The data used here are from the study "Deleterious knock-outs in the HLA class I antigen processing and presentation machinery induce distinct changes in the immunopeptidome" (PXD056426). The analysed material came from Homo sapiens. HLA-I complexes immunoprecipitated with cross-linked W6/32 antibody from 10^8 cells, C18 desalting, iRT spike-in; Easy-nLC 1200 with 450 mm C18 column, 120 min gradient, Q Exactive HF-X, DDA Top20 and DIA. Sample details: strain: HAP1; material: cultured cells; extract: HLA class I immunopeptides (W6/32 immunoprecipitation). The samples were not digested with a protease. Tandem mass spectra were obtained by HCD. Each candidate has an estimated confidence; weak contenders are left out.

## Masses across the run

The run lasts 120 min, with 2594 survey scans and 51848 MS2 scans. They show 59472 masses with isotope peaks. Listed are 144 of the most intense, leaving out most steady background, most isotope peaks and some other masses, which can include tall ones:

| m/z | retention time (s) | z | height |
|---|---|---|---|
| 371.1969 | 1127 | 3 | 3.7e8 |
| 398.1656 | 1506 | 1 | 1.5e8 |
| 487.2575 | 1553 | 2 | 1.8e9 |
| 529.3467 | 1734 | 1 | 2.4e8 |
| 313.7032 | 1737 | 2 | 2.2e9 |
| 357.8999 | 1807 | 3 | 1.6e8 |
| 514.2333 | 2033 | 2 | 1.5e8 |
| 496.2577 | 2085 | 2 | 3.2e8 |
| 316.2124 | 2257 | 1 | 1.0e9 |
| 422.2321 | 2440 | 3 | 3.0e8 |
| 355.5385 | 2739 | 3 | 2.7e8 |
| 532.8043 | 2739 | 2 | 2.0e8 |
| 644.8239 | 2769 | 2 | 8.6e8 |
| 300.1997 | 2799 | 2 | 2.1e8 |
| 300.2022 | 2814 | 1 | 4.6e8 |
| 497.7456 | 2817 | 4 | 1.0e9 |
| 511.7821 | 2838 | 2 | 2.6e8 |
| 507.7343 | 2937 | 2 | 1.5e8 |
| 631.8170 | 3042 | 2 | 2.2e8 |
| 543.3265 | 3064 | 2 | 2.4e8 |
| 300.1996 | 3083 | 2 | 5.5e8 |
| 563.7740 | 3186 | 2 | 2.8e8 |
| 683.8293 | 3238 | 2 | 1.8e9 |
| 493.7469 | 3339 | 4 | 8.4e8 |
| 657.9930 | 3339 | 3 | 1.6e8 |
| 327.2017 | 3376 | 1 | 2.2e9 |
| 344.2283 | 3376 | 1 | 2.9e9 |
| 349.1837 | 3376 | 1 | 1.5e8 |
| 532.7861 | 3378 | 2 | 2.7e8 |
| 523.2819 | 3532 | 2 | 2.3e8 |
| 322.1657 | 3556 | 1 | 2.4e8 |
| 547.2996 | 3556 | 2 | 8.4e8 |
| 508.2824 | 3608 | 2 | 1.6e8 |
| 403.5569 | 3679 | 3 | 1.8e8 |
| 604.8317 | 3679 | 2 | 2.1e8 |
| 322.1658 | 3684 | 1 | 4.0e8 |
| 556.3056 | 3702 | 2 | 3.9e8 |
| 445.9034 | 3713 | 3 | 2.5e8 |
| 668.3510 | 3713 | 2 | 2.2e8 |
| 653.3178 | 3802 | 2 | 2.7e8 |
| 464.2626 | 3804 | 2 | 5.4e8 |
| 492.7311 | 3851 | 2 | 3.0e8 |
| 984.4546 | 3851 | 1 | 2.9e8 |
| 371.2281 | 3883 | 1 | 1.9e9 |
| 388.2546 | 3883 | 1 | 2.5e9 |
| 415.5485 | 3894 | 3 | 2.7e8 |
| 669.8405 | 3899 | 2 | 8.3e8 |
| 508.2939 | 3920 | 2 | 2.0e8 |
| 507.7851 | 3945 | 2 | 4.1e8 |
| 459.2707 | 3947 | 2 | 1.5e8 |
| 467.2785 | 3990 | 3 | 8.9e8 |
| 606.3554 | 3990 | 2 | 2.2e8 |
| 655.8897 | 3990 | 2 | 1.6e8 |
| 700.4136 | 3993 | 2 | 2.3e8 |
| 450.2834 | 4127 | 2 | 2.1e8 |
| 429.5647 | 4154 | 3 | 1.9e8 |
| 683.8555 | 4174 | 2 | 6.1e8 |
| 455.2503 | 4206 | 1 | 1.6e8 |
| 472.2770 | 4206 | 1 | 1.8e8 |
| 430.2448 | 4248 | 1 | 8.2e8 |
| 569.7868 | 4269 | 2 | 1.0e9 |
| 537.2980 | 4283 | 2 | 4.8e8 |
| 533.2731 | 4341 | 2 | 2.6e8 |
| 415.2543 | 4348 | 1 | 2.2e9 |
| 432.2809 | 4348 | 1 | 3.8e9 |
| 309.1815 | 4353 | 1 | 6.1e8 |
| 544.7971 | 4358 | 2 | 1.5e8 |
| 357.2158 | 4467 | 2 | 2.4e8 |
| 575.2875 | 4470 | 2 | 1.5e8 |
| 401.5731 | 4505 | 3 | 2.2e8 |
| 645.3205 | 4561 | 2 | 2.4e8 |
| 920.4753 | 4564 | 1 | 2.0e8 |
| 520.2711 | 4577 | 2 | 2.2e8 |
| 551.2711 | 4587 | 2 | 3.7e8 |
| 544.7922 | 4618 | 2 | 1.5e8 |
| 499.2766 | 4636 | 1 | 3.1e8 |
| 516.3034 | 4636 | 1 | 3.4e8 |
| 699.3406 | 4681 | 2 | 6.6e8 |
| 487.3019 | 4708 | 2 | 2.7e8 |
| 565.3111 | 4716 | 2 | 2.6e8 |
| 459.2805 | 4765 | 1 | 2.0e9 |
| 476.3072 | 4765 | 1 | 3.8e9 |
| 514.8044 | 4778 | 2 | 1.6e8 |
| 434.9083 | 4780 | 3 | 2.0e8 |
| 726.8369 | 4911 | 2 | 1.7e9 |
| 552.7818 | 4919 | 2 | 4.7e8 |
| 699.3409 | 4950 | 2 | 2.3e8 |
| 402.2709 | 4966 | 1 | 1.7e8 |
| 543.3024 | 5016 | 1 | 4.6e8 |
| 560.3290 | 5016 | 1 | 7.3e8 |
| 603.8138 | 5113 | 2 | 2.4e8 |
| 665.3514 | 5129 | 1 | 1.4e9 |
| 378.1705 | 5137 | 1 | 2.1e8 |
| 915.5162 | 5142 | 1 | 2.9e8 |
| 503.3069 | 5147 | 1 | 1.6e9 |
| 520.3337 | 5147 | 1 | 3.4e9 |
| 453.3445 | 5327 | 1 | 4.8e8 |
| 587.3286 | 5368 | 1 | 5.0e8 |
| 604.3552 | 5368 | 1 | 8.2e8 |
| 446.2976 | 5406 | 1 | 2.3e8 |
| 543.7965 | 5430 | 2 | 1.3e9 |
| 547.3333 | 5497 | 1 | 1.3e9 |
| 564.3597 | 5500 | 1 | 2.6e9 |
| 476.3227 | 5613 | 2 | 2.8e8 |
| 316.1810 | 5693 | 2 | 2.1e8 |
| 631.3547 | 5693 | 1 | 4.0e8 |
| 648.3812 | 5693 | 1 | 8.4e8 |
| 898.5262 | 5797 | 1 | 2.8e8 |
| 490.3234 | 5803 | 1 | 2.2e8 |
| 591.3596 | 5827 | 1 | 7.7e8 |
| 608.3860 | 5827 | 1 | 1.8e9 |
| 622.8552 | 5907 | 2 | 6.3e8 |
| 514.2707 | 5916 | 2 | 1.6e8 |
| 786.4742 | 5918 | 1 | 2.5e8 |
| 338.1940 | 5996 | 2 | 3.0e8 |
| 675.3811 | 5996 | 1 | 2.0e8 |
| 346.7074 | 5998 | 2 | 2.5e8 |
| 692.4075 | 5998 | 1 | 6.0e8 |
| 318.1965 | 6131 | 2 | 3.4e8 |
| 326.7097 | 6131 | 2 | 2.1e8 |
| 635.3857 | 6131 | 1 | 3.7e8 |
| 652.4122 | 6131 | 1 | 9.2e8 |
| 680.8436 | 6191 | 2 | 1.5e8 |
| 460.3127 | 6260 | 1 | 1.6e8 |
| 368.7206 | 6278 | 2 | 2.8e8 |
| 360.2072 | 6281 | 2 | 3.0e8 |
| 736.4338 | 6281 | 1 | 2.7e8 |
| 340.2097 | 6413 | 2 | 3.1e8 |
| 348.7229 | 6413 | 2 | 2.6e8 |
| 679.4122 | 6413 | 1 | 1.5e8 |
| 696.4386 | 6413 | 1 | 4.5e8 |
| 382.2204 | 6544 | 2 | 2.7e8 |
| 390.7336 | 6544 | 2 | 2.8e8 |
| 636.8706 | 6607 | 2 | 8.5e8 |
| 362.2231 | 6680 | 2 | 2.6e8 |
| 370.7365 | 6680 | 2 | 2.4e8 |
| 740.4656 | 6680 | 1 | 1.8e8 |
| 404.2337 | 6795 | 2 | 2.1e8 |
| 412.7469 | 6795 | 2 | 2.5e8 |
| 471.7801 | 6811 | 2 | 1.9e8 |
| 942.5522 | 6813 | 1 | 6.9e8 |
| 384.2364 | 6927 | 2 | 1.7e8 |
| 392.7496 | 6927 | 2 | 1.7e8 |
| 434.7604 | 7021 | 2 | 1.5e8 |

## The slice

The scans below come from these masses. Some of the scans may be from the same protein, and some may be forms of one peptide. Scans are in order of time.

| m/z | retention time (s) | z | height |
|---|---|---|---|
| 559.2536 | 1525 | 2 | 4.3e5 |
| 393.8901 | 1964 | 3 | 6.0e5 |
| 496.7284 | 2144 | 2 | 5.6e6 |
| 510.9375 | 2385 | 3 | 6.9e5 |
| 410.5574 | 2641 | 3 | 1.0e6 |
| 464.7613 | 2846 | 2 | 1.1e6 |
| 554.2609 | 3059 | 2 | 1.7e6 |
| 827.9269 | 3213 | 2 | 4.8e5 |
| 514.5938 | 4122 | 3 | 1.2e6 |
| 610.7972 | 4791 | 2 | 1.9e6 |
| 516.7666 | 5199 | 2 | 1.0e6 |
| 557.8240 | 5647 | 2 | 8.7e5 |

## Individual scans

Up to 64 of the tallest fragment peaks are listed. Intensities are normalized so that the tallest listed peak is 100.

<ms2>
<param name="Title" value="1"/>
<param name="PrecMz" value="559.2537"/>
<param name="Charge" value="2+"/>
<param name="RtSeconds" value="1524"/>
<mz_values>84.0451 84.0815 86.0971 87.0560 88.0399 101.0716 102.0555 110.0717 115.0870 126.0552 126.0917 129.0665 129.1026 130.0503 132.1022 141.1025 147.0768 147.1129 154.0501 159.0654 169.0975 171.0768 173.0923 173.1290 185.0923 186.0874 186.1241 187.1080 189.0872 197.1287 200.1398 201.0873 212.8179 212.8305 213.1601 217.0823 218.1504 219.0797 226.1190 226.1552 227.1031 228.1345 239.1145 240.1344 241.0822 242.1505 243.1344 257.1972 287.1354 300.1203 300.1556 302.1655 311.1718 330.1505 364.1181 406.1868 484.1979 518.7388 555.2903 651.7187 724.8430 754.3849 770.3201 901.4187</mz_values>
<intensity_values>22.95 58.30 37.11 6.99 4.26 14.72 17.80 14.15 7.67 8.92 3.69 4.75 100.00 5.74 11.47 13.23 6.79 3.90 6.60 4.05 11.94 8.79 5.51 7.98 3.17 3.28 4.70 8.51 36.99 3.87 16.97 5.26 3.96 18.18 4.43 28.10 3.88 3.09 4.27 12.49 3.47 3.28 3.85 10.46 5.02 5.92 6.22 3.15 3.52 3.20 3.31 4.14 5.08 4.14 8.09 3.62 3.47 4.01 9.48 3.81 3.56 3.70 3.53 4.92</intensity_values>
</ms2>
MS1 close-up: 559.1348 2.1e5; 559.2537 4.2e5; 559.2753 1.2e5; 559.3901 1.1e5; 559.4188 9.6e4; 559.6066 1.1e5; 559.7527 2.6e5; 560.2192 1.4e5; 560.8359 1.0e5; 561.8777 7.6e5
Match: SEM(+15.99)AQHTGQL - 0.90
Labelled peaks:
86.0971  immonium L/I
189.0872  a2
217.0823  b2
84.0451  immonium E-H2O
102.0555  immonium E
101.0716  immonium Q
110.0717  immonium H
132.1022  y1
555.2903  y5
364.1181  b3
243.1344  y2-NH3
242.1505  y2-H2O
901.4187  y8
754.3849  y7
287.1354  int(TGQ)
484.1979  int(M(+15.99)AQH)
300.1556  y3-NH3
300.1203  b3-CH4SO

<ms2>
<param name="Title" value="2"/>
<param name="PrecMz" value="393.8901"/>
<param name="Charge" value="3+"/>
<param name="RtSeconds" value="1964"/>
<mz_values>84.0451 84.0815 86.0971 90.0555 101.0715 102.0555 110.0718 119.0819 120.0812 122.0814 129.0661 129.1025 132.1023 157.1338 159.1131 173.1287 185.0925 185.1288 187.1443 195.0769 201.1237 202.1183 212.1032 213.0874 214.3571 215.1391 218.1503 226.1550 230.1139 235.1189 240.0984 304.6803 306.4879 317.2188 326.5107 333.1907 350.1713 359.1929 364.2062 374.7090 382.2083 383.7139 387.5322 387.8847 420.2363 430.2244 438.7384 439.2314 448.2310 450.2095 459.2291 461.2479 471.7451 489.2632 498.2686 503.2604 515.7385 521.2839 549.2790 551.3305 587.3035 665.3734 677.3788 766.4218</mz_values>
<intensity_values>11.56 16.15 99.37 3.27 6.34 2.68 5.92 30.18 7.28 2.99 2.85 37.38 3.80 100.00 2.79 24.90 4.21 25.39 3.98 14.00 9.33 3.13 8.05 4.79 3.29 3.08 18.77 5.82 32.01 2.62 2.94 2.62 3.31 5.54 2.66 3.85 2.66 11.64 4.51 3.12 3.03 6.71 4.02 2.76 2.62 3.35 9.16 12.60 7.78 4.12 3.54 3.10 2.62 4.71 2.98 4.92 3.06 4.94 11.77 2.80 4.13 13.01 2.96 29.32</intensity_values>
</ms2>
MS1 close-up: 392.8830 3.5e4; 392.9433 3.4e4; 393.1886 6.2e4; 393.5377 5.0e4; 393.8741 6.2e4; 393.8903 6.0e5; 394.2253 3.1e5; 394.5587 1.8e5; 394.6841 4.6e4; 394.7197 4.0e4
Match: ALTQTGGPHVKA - 0.99
Labelled peaks:
157.1338  a2
86.0971  immonium L/I
230.1139  int(TQ)
766.4218  y8
185.1288  b2
218.1503  y2
84.0815  immonium K-NH3
665.3734  y7
439.2314  y9-NH3^2
84.0451  immonium Q-NH3
201.1237  y2-NH3
438.7384  y9-H2O^2
212.1032  int(GGP)
383.7139  y8^2
101.0715  immonium Q
110.0718  immonium H
317.2188  y3
489.2632  y10-H2O^2
187.1443  int(LT-CO)
333.1907  y7^2
90.0555  y1
202.1183  int(TQ-CO)
374.7090  y8-H2O^2
215.1391  int(LT)
498.2686  y10^2
551.3305  y5
159.1131  y3^2
387.8847  precursor-H2O^3
304.6803  y6^2
235.1189  int(PH)

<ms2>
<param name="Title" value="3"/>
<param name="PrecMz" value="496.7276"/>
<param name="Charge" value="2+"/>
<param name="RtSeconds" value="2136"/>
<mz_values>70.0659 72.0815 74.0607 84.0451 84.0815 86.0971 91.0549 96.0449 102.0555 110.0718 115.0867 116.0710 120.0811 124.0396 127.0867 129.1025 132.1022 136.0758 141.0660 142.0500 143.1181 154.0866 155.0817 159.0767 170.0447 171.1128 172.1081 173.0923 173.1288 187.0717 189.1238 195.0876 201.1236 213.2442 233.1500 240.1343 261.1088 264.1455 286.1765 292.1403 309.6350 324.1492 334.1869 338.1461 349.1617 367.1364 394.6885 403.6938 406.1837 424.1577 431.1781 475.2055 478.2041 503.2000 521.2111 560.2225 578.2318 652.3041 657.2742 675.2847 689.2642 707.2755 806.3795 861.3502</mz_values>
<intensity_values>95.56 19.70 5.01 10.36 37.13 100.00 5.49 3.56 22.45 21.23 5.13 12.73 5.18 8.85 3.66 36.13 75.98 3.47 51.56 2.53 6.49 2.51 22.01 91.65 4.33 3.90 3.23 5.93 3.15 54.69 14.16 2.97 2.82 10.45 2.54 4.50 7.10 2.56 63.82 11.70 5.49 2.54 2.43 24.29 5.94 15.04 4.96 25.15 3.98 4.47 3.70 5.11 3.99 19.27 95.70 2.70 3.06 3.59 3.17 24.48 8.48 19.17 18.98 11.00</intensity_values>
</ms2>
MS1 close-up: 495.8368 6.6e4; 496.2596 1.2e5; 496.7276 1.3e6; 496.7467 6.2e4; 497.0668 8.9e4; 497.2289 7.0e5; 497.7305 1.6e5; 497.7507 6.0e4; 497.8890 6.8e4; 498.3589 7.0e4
Match: GEPGHGGDPGL - 0.99
Labelled peaks:
86.0971  immonium L/I
521.2111  int(PGHGGD)
70.0659  immonium P
159.0767  a2
132.1022  y1
286.1765  y3
187.0717  b2
403.6938  y9^2
102.0555  immonium E
155.0817  int(PG)
110.0718  immonium H
707.2755  b8
806.3795  y9
367.1364  int(HGGD)
189.1238  y2
292.1403  int(PGH)
861.3502  b10
84.0451  immonium E-H2O
689.2642  b8-H2O
349.1617  int(PGHG)
394.6885  y9-H2O^2
478.2041  b5
406.1837  int(PGHGG)
171.1128  y2-H2O
431.1781  b10^2
127.0867  int(PG-CO)
652.3041  y7
195.0876  int(GH)

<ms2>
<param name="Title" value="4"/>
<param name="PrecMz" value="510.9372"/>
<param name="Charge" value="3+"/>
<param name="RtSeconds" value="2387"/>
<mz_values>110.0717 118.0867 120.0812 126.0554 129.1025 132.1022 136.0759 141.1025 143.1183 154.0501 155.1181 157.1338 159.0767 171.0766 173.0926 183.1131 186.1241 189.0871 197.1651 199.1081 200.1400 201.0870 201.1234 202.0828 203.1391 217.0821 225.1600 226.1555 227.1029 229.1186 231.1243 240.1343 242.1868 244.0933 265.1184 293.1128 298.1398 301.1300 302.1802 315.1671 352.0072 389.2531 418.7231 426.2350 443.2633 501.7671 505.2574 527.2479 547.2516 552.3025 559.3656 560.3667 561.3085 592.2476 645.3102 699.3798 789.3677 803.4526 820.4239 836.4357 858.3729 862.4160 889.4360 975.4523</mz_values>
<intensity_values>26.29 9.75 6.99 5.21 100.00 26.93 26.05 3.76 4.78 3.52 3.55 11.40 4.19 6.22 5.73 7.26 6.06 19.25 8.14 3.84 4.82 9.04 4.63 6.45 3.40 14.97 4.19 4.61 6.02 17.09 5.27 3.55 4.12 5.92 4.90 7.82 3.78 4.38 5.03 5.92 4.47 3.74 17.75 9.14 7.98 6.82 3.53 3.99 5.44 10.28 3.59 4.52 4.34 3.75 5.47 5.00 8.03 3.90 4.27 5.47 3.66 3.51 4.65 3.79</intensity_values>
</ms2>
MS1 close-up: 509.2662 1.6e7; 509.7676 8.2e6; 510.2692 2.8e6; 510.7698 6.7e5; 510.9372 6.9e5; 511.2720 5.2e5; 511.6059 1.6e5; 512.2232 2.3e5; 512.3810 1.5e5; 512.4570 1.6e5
Match: KLSNLGENKHYEV - 0.99
Labelled peaks:
110.0717  immonium H
136.0759  immonium Y
229.1186  y2-H2O
552.3025  b10-H2O^2
118.0867  y1
426.2350  b4-NH3
443.2633  b4
315.1671  int(LSN)
645.3102  y11^2
547.2516  y4
561.3085  b10^2
225.1600  b2-NH3
242.1868  b2
975.4523  y8
505.2574  precursor-NH3^3

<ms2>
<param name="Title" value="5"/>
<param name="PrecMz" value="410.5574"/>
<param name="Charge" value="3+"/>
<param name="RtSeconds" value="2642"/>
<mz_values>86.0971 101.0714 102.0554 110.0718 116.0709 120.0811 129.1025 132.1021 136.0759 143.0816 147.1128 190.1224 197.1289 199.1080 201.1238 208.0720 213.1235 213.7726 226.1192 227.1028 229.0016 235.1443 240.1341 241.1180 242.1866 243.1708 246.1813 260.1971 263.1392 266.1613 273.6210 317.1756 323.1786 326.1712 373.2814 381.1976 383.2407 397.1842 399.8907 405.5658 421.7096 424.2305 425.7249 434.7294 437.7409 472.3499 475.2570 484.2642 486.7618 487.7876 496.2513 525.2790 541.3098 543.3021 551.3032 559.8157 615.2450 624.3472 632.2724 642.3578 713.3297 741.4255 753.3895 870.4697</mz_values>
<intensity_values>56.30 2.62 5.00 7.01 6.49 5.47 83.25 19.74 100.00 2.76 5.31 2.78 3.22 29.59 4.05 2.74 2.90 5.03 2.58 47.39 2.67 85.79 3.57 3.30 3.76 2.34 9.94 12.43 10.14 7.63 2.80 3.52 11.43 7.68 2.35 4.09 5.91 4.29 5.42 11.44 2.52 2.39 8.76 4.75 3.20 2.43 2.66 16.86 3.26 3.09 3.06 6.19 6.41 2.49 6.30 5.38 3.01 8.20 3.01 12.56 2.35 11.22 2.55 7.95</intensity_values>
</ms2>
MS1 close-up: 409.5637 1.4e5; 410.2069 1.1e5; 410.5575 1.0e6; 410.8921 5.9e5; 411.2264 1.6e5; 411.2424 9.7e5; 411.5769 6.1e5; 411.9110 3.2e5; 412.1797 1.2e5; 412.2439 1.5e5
Match: YVPEVTGTHKV - 0.99
Labelled peaks:
136.0759  immonium Y
235.1443  a2
227.1028  int(PE)
199.1080  int(PE-CO)
484.2642  y9^2
642.3578  y6
323.1786  y9^3
741.4255  y7
263.1392  b2
246.1813  y2
624.3472  y6-H2O
870.4697  y8
326.1712  int(VPE)
266.1613  int(HK)
110.0718  immonium H
541.3098  y5
383.2407  y3
102.0554  immonium E
397.1842  int(TGTH)
201.1238  int(VT)
197.1289  int(VP)
475.2570  y9-H2O^2
424.2305  int(GTHK)

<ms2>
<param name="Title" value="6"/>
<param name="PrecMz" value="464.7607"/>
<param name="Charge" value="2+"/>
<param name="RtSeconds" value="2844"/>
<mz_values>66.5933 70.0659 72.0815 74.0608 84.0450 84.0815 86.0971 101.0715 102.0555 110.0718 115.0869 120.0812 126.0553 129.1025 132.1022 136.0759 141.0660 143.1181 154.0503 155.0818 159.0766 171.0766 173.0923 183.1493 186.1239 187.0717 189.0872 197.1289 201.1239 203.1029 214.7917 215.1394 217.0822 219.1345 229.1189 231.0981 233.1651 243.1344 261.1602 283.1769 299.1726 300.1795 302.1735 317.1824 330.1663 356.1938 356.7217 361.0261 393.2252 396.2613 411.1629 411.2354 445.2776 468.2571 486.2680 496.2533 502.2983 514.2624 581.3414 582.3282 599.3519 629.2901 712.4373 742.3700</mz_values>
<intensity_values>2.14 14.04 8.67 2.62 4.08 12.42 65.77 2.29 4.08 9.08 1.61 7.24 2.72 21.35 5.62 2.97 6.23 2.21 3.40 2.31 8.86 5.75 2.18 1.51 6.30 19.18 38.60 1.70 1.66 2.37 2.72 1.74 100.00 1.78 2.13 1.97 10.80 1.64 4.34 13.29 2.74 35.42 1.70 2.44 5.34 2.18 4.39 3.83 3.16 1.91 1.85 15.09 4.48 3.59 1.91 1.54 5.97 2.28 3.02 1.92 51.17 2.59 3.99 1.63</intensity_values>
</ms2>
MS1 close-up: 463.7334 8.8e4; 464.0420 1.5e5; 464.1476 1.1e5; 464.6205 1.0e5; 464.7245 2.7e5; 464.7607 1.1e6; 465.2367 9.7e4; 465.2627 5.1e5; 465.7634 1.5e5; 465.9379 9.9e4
Match: SELPGKQGL - 0.99
Labelled peaks:
217.0822  b2
86.0971  immonium L/I
599.3519  y6
189.0872  a2
300.1795  y6^2
411.2354  int(PGKQ)
70.0659  immonium P
283.1769  int(PGK)
84.0815  immonium K-NH3
186.1239  int(GK)
502.2983  y5
132.1022  y1
330.1663  b3
445.2776  y4
356.7217  y7^2
84.0450  immonium E-H2O
102.0555  immonium E
712.4373  y7
468.2571  int(PGKQG)
299.1726  y3-H2O
317.1824  y3
155.0818  int(PG)
101.0715  immonium Q
582.3282  y6-NH3
396.2613  int(LPGK)
215.1394  int(EL-CO)
302.1735  a3
243.1344  int(EL)

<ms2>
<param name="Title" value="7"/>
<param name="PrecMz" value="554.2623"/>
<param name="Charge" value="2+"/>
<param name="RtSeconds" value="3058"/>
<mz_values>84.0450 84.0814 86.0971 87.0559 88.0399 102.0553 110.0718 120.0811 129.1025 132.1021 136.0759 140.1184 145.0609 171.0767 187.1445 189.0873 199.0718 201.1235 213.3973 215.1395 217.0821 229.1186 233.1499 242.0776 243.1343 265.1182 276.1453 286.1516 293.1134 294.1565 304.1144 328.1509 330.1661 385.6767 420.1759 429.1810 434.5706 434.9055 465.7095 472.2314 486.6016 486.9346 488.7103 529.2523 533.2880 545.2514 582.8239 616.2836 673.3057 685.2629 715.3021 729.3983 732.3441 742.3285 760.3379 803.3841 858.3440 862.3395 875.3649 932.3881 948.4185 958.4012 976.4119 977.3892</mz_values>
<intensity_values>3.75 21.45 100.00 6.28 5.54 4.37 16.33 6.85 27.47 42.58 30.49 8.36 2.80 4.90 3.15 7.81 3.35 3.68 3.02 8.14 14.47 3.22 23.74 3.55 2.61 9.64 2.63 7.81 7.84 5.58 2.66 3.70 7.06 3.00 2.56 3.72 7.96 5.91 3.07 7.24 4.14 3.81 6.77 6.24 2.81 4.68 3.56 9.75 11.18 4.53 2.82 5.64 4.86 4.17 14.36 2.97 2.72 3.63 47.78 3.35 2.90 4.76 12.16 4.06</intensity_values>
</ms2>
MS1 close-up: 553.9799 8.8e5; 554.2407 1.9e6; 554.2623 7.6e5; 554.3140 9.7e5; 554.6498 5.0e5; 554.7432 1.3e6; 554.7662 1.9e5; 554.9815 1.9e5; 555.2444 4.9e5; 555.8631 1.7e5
Match: REWGSGSDTL - 0.99
Labelled peaks:
86.0971  immonium L/I
875.3649  b8
132.1021  y1
233.1499  y2
217.0821  int(DT)
760.3379  b7
976.4119  b9
673.3057  b6
616.2836  b5
215.1395  y2-H2O
189.0873  int(DT-CO)
286.1516  b2
472.2314  b3
330.1661  y3-H2O
488.7103  b9^2
529.2523  b4
88.0399  immonium D
732.3441  a7
958.4012  b9-H2O
545.2514  precursor-H2O^2
102.0553  immonium E
742.3285  b7-H2O
84.0450  immonium E-H2O
429.1810  b8-H2O^2
328.1509  b6-H2O^2
199.0718  int(DT-H2O)
948.4185  a9
145.0609  int(GS)
858.3440  b8-NH3
304.1144  int(SDT)

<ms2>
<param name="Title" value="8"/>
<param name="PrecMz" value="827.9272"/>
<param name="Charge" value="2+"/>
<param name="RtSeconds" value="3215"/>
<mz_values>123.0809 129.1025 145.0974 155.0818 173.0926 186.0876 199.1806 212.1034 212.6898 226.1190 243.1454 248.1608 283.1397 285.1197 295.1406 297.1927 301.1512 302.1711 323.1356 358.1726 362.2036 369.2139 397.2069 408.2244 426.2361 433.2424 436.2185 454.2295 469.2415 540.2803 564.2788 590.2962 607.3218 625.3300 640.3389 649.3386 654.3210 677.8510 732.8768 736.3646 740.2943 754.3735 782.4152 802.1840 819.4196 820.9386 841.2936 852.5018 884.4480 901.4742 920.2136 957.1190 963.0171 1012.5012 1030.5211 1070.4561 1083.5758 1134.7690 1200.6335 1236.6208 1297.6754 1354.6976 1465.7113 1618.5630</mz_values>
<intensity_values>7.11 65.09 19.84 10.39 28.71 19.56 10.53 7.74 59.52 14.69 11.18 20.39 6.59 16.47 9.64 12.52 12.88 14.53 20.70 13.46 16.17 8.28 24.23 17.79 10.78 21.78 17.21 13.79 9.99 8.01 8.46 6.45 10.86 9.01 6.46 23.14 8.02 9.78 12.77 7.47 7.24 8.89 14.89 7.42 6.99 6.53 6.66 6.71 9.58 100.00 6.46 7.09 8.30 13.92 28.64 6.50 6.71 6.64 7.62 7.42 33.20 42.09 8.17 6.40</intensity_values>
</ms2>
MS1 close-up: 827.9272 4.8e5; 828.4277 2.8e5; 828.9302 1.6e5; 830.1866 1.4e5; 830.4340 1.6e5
Match: TAQGPGLEPSGNIANKT - 0.99
Labelled peaks:
901.4742  y9
1354.6976  y14
1297.6754  y13
173.0926  b2
1030.5211  y10
397.2069  int(PGLE)
649.3386  y13^2
433.2424  y4
248.1608  y2
145.0974  a2
186.0876  int(QG)
362.2036  y3
1012.5012  y10-H2O
358.1726  b4
301.1512  b3
732.8768  y15-H2O^2
243.1454  int(NK)
607.3218  b7-H2O
155.0818  b2-H2O
469.2415  int(PSGNI)
677.8510  y14^2
884.4480  y9-NH3
625.3300  b7
754.3735  b8
540.2803  int(PSGNIA)
212.1034  int(GPG)
1200.6335  y12
736.3646  b8-H2O
283.1397  b3-H2O
640.3389  y13-H2O^2

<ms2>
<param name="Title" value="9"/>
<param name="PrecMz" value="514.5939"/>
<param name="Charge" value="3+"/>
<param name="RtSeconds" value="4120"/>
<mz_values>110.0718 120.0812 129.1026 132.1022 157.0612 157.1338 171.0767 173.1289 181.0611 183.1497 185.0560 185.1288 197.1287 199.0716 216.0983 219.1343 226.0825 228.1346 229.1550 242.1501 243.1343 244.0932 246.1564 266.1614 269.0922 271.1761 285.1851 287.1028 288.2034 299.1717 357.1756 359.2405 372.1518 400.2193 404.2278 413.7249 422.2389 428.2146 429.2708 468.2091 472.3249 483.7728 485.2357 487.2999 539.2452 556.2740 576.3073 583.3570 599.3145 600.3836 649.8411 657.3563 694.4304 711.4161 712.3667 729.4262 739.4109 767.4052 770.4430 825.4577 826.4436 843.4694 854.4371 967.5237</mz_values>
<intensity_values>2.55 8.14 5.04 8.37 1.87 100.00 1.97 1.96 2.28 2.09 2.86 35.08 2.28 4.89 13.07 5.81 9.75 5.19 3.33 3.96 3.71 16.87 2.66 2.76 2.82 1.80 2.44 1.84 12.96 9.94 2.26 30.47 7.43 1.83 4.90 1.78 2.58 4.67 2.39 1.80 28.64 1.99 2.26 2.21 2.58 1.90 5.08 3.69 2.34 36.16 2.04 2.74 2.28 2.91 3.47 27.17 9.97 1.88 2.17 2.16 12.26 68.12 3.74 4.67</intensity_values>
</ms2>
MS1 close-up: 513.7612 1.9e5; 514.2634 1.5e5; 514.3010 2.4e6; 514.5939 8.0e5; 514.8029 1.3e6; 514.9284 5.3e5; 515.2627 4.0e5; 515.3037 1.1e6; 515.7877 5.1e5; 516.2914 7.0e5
Match: NEFDENVHKPISL - 0.90
Labelled peaks:
244.0932  b2
216.0983  a2
226.0825  b2-H2O
132.1022  y1
120.0812  immonium F
219.1343  y2
576.3073  y10^2
110.0718  immonium H
429.2708  y4
694.4304  y6
649.8411  y11^2

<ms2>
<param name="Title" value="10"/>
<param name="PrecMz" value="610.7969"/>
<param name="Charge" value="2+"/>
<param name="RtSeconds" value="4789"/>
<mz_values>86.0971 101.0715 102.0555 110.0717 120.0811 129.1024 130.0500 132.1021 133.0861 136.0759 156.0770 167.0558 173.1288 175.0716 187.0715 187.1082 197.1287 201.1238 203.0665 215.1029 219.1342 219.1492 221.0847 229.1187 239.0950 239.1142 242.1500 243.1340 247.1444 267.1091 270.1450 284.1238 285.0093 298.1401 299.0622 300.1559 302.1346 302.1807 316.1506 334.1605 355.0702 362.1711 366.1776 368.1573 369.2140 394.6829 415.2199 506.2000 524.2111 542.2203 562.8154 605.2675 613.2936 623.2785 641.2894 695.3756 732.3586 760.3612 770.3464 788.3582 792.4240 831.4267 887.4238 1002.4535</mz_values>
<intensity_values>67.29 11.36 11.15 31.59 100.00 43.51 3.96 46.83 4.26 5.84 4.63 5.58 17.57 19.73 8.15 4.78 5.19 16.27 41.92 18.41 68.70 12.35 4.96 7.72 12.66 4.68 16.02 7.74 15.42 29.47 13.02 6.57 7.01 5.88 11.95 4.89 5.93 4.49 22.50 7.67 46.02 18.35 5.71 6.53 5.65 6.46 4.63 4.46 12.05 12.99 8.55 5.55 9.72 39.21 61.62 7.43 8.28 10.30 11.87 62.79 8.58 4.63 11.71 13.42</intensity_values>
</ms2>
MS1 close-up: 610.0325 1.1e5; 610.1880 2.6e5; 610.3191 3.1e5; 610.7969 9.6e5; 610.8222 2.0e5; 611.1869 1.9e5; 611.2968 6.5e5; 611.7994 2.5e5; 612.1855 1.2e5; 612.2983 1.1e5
Match: HETSSVFVDSL - 0.99
Labelled peaks:
120.0811  immonium F
219.1342  y2
86.0971  immonium L/I
788.3582  b7
641.2894  b6
132.1021  y1
203.0665  int(DS)
623.2785  b6-H2O
110.0717  immonium H
267.1091  b2
316.1506  y3-H2O
175.0716  int(SS)
215.1029  int(VD)
362.1711  int(FVD)
201.1238  y2-H2O
247.1444  int(VF)
1002.4535  b9
542.2203  b5
219.1492  int(VF-CO)
524.2111  b5-H2O
770.3464  b7-H2O
887.4238  b8
102.0555  immonium E
760.3612  a7
613.2936  a6
334.1605  y3
284.1238  int(VDS-H2O)
368.1573  b3
394.6829  b7^2
302.1346  int(VDS)
187.1082  int(SV)
239.1142  a2
415.2199  y4-H2O

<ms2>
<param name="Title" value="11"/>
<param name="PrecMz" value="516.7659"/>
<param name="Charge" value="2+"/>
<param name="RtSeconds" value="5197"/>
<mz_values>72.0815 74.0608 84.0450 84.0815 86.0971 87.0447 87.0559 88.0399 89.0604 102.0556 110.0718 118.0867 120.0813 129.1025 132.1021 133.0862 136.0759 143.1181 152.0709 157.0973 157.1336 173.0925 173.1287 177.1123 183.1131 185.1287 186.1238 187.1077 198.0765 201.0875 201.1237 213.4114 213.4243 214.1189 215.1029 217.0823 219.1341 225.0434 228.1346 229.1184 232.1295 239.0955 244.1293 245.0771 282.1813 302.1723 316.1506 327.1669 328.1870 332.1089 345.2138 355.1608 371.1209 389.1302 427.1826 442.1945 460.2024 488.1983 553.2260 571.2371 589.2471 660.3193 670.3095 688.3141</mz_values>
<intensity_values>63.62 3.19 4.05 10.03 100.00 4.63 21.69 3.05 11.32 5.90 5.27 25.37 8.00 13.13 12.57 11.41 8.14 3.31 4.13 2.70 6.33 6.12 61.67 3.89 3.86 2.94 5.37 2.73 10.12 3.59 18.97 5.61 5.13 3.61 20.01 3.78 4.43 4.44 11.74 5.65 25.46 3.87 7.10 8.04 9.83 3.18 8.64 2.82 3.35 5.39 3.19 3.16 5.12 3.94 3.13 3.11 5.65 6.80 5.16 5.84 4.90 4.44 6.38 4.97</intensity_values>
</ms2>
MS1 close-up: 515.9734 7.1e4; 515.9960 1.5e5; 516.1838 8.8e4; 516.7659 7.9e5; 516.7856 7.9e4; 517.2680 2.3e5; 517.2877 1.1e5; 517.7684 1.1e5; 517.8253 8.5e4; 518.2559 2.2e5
Match: SLDESGVLNV - 0.99
Labelled peaks:
86.0971  immonium L/I
72.0815  immonium V
173.1287  a2
232.1295  y2
118.0867  y1
87.0559  immonium N
215.1029  y2-NH3
201.1237  b2
129.1025  int(GV-CO)
228.1346  int(LN)
316.1506  b3
245.0771  int(DE)
244.1293  int(SGV)
670.3095  b7-H2O
102.0556  immonium E
571.2371  b6-H2O
229.1184  int(LD)
332.1089  int(DES)
688.3141  b7
589.2471  b6
660.3193  a7
84.0450  immonium E-H2O
389.1302  int(DESG)
183.1131  b2-H2O
217.0823  int(ES)
214.1189  y2-H2O
328.1870  y3-NH3
345.2138  y3
427.1826  b4-H2O
88.0399  immonium D
157.0973  int(GV)

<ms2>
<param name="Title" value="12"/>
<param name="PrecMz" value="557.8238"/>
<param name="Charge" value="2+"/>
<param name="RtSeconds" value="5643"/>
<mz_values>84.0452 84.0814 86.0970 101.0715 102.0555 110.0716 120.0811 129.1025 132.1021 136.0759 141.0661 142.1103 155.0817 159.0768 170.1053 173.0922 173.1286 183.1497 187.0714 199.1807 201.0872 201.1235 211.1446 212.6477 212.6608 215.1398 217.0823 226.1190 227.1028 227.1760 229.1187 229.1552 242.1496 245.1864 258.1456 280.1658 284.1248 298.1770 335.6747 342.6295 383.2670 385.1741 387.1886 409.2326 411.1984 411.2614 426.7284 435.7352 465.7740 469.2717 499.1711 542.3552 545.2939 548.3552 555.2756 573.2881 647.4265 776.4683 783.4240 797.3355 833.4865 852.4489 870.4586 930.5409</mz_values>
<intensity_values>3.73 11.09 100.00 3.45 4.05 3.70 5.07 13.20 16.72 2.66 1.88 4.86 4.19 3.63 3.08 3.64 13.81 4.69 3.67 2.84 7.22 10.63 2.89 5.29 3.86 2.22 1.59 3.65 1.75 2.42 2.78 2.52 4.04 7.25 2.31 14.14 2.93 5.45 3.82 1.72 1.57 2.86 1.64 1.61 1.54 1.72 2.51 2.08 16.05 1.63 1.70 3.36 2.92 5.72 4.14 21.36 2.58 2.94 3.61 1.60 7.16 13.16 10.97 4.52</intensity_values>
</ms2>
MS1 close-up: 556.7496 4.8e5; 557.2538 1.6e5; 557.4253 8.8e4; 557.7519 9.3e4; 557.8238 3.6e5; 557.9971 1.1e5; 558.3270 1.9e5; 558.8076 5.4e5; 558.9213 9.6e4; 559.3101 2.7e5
Match: KEESVPLSIL - 0.99
Labelled peaks:
86.0970  immonium L/I
573.2881  b5
132.1021  y1
280.1658  int(PLS-H2O)
173.1286  int(LS-CO)
852.4489  b8-H2O
84.0814  immonium K-NH3
870.4586  b8
201.1235  int(LS)
245.1864  y2
298.1770  int(PLS)
183.1497  int(PL-CO)
555.2756  b5-H2O
102.0555  immonium E
335.6747  b6^2
84.0452  immonium E-H2O
783.4240  b7
542.3552  y5
545.2939  a5
211.1446  int(PL)
426.7284  b8-H2O^2
227.1760  y2-H2O
258.1456  b2
435.7352  b8^2
411.2614  int(PLSI)
387.1886  b3
217.0823  int(ES)

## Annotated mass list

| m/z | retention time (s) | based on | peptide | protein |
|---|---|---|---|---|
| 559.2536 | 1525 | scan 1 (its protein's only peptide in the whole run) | SEM(+15.99)AQHTGQL | PRMT2 (rests on one peptide) |
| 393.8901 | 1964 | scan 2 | ALTQTGGPHVKA | FLNA |
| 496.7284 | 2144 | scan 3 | GEPGHGGDPGL | FLNA |
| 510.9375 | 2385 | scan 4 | KLSNLGENKHYEV | RC3H2 |
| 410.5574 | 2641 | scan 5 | YVPEVTGTHKV | FLNA |
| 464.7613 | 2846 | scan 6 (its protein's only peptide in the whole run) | SELPGKQGL | LUZP1 (rests on one peptide) |
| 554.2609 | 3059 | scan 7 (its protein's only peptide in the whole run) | REWGSGSDTL | ATP2A2 (rests on one peptide) |
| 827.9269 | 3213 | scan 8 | TAQGPGLEPSGNIANKT | FLNA |
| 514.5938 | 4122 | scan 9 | NEFDENVHKPISL | RC3H2 |
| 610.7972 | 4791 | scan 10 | HETSSVFVDSL | FLNA |
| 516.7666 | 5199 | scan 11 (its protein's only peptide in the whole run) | SLDESGVLNV | DYNC2I1 (rests on one peptide) |
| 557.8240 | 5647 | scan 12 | KEESVPLSIL | SREBF1 |

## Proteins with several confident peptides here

- Scans 2, 3, 5, 8 and 10: 5 peptides of Filamin-A (FLNA, P21333). These scans cover residues 346-356, 385-401, 1284-1295, 2421-2431 and 2528-2538 of its 2647 residues.
- Scans 4 and 9: 2 peptides of Roquin-2 (RC3H2, Q9HBD1). These scans cover residues 19-31 and 85-97 of its 1191 residues.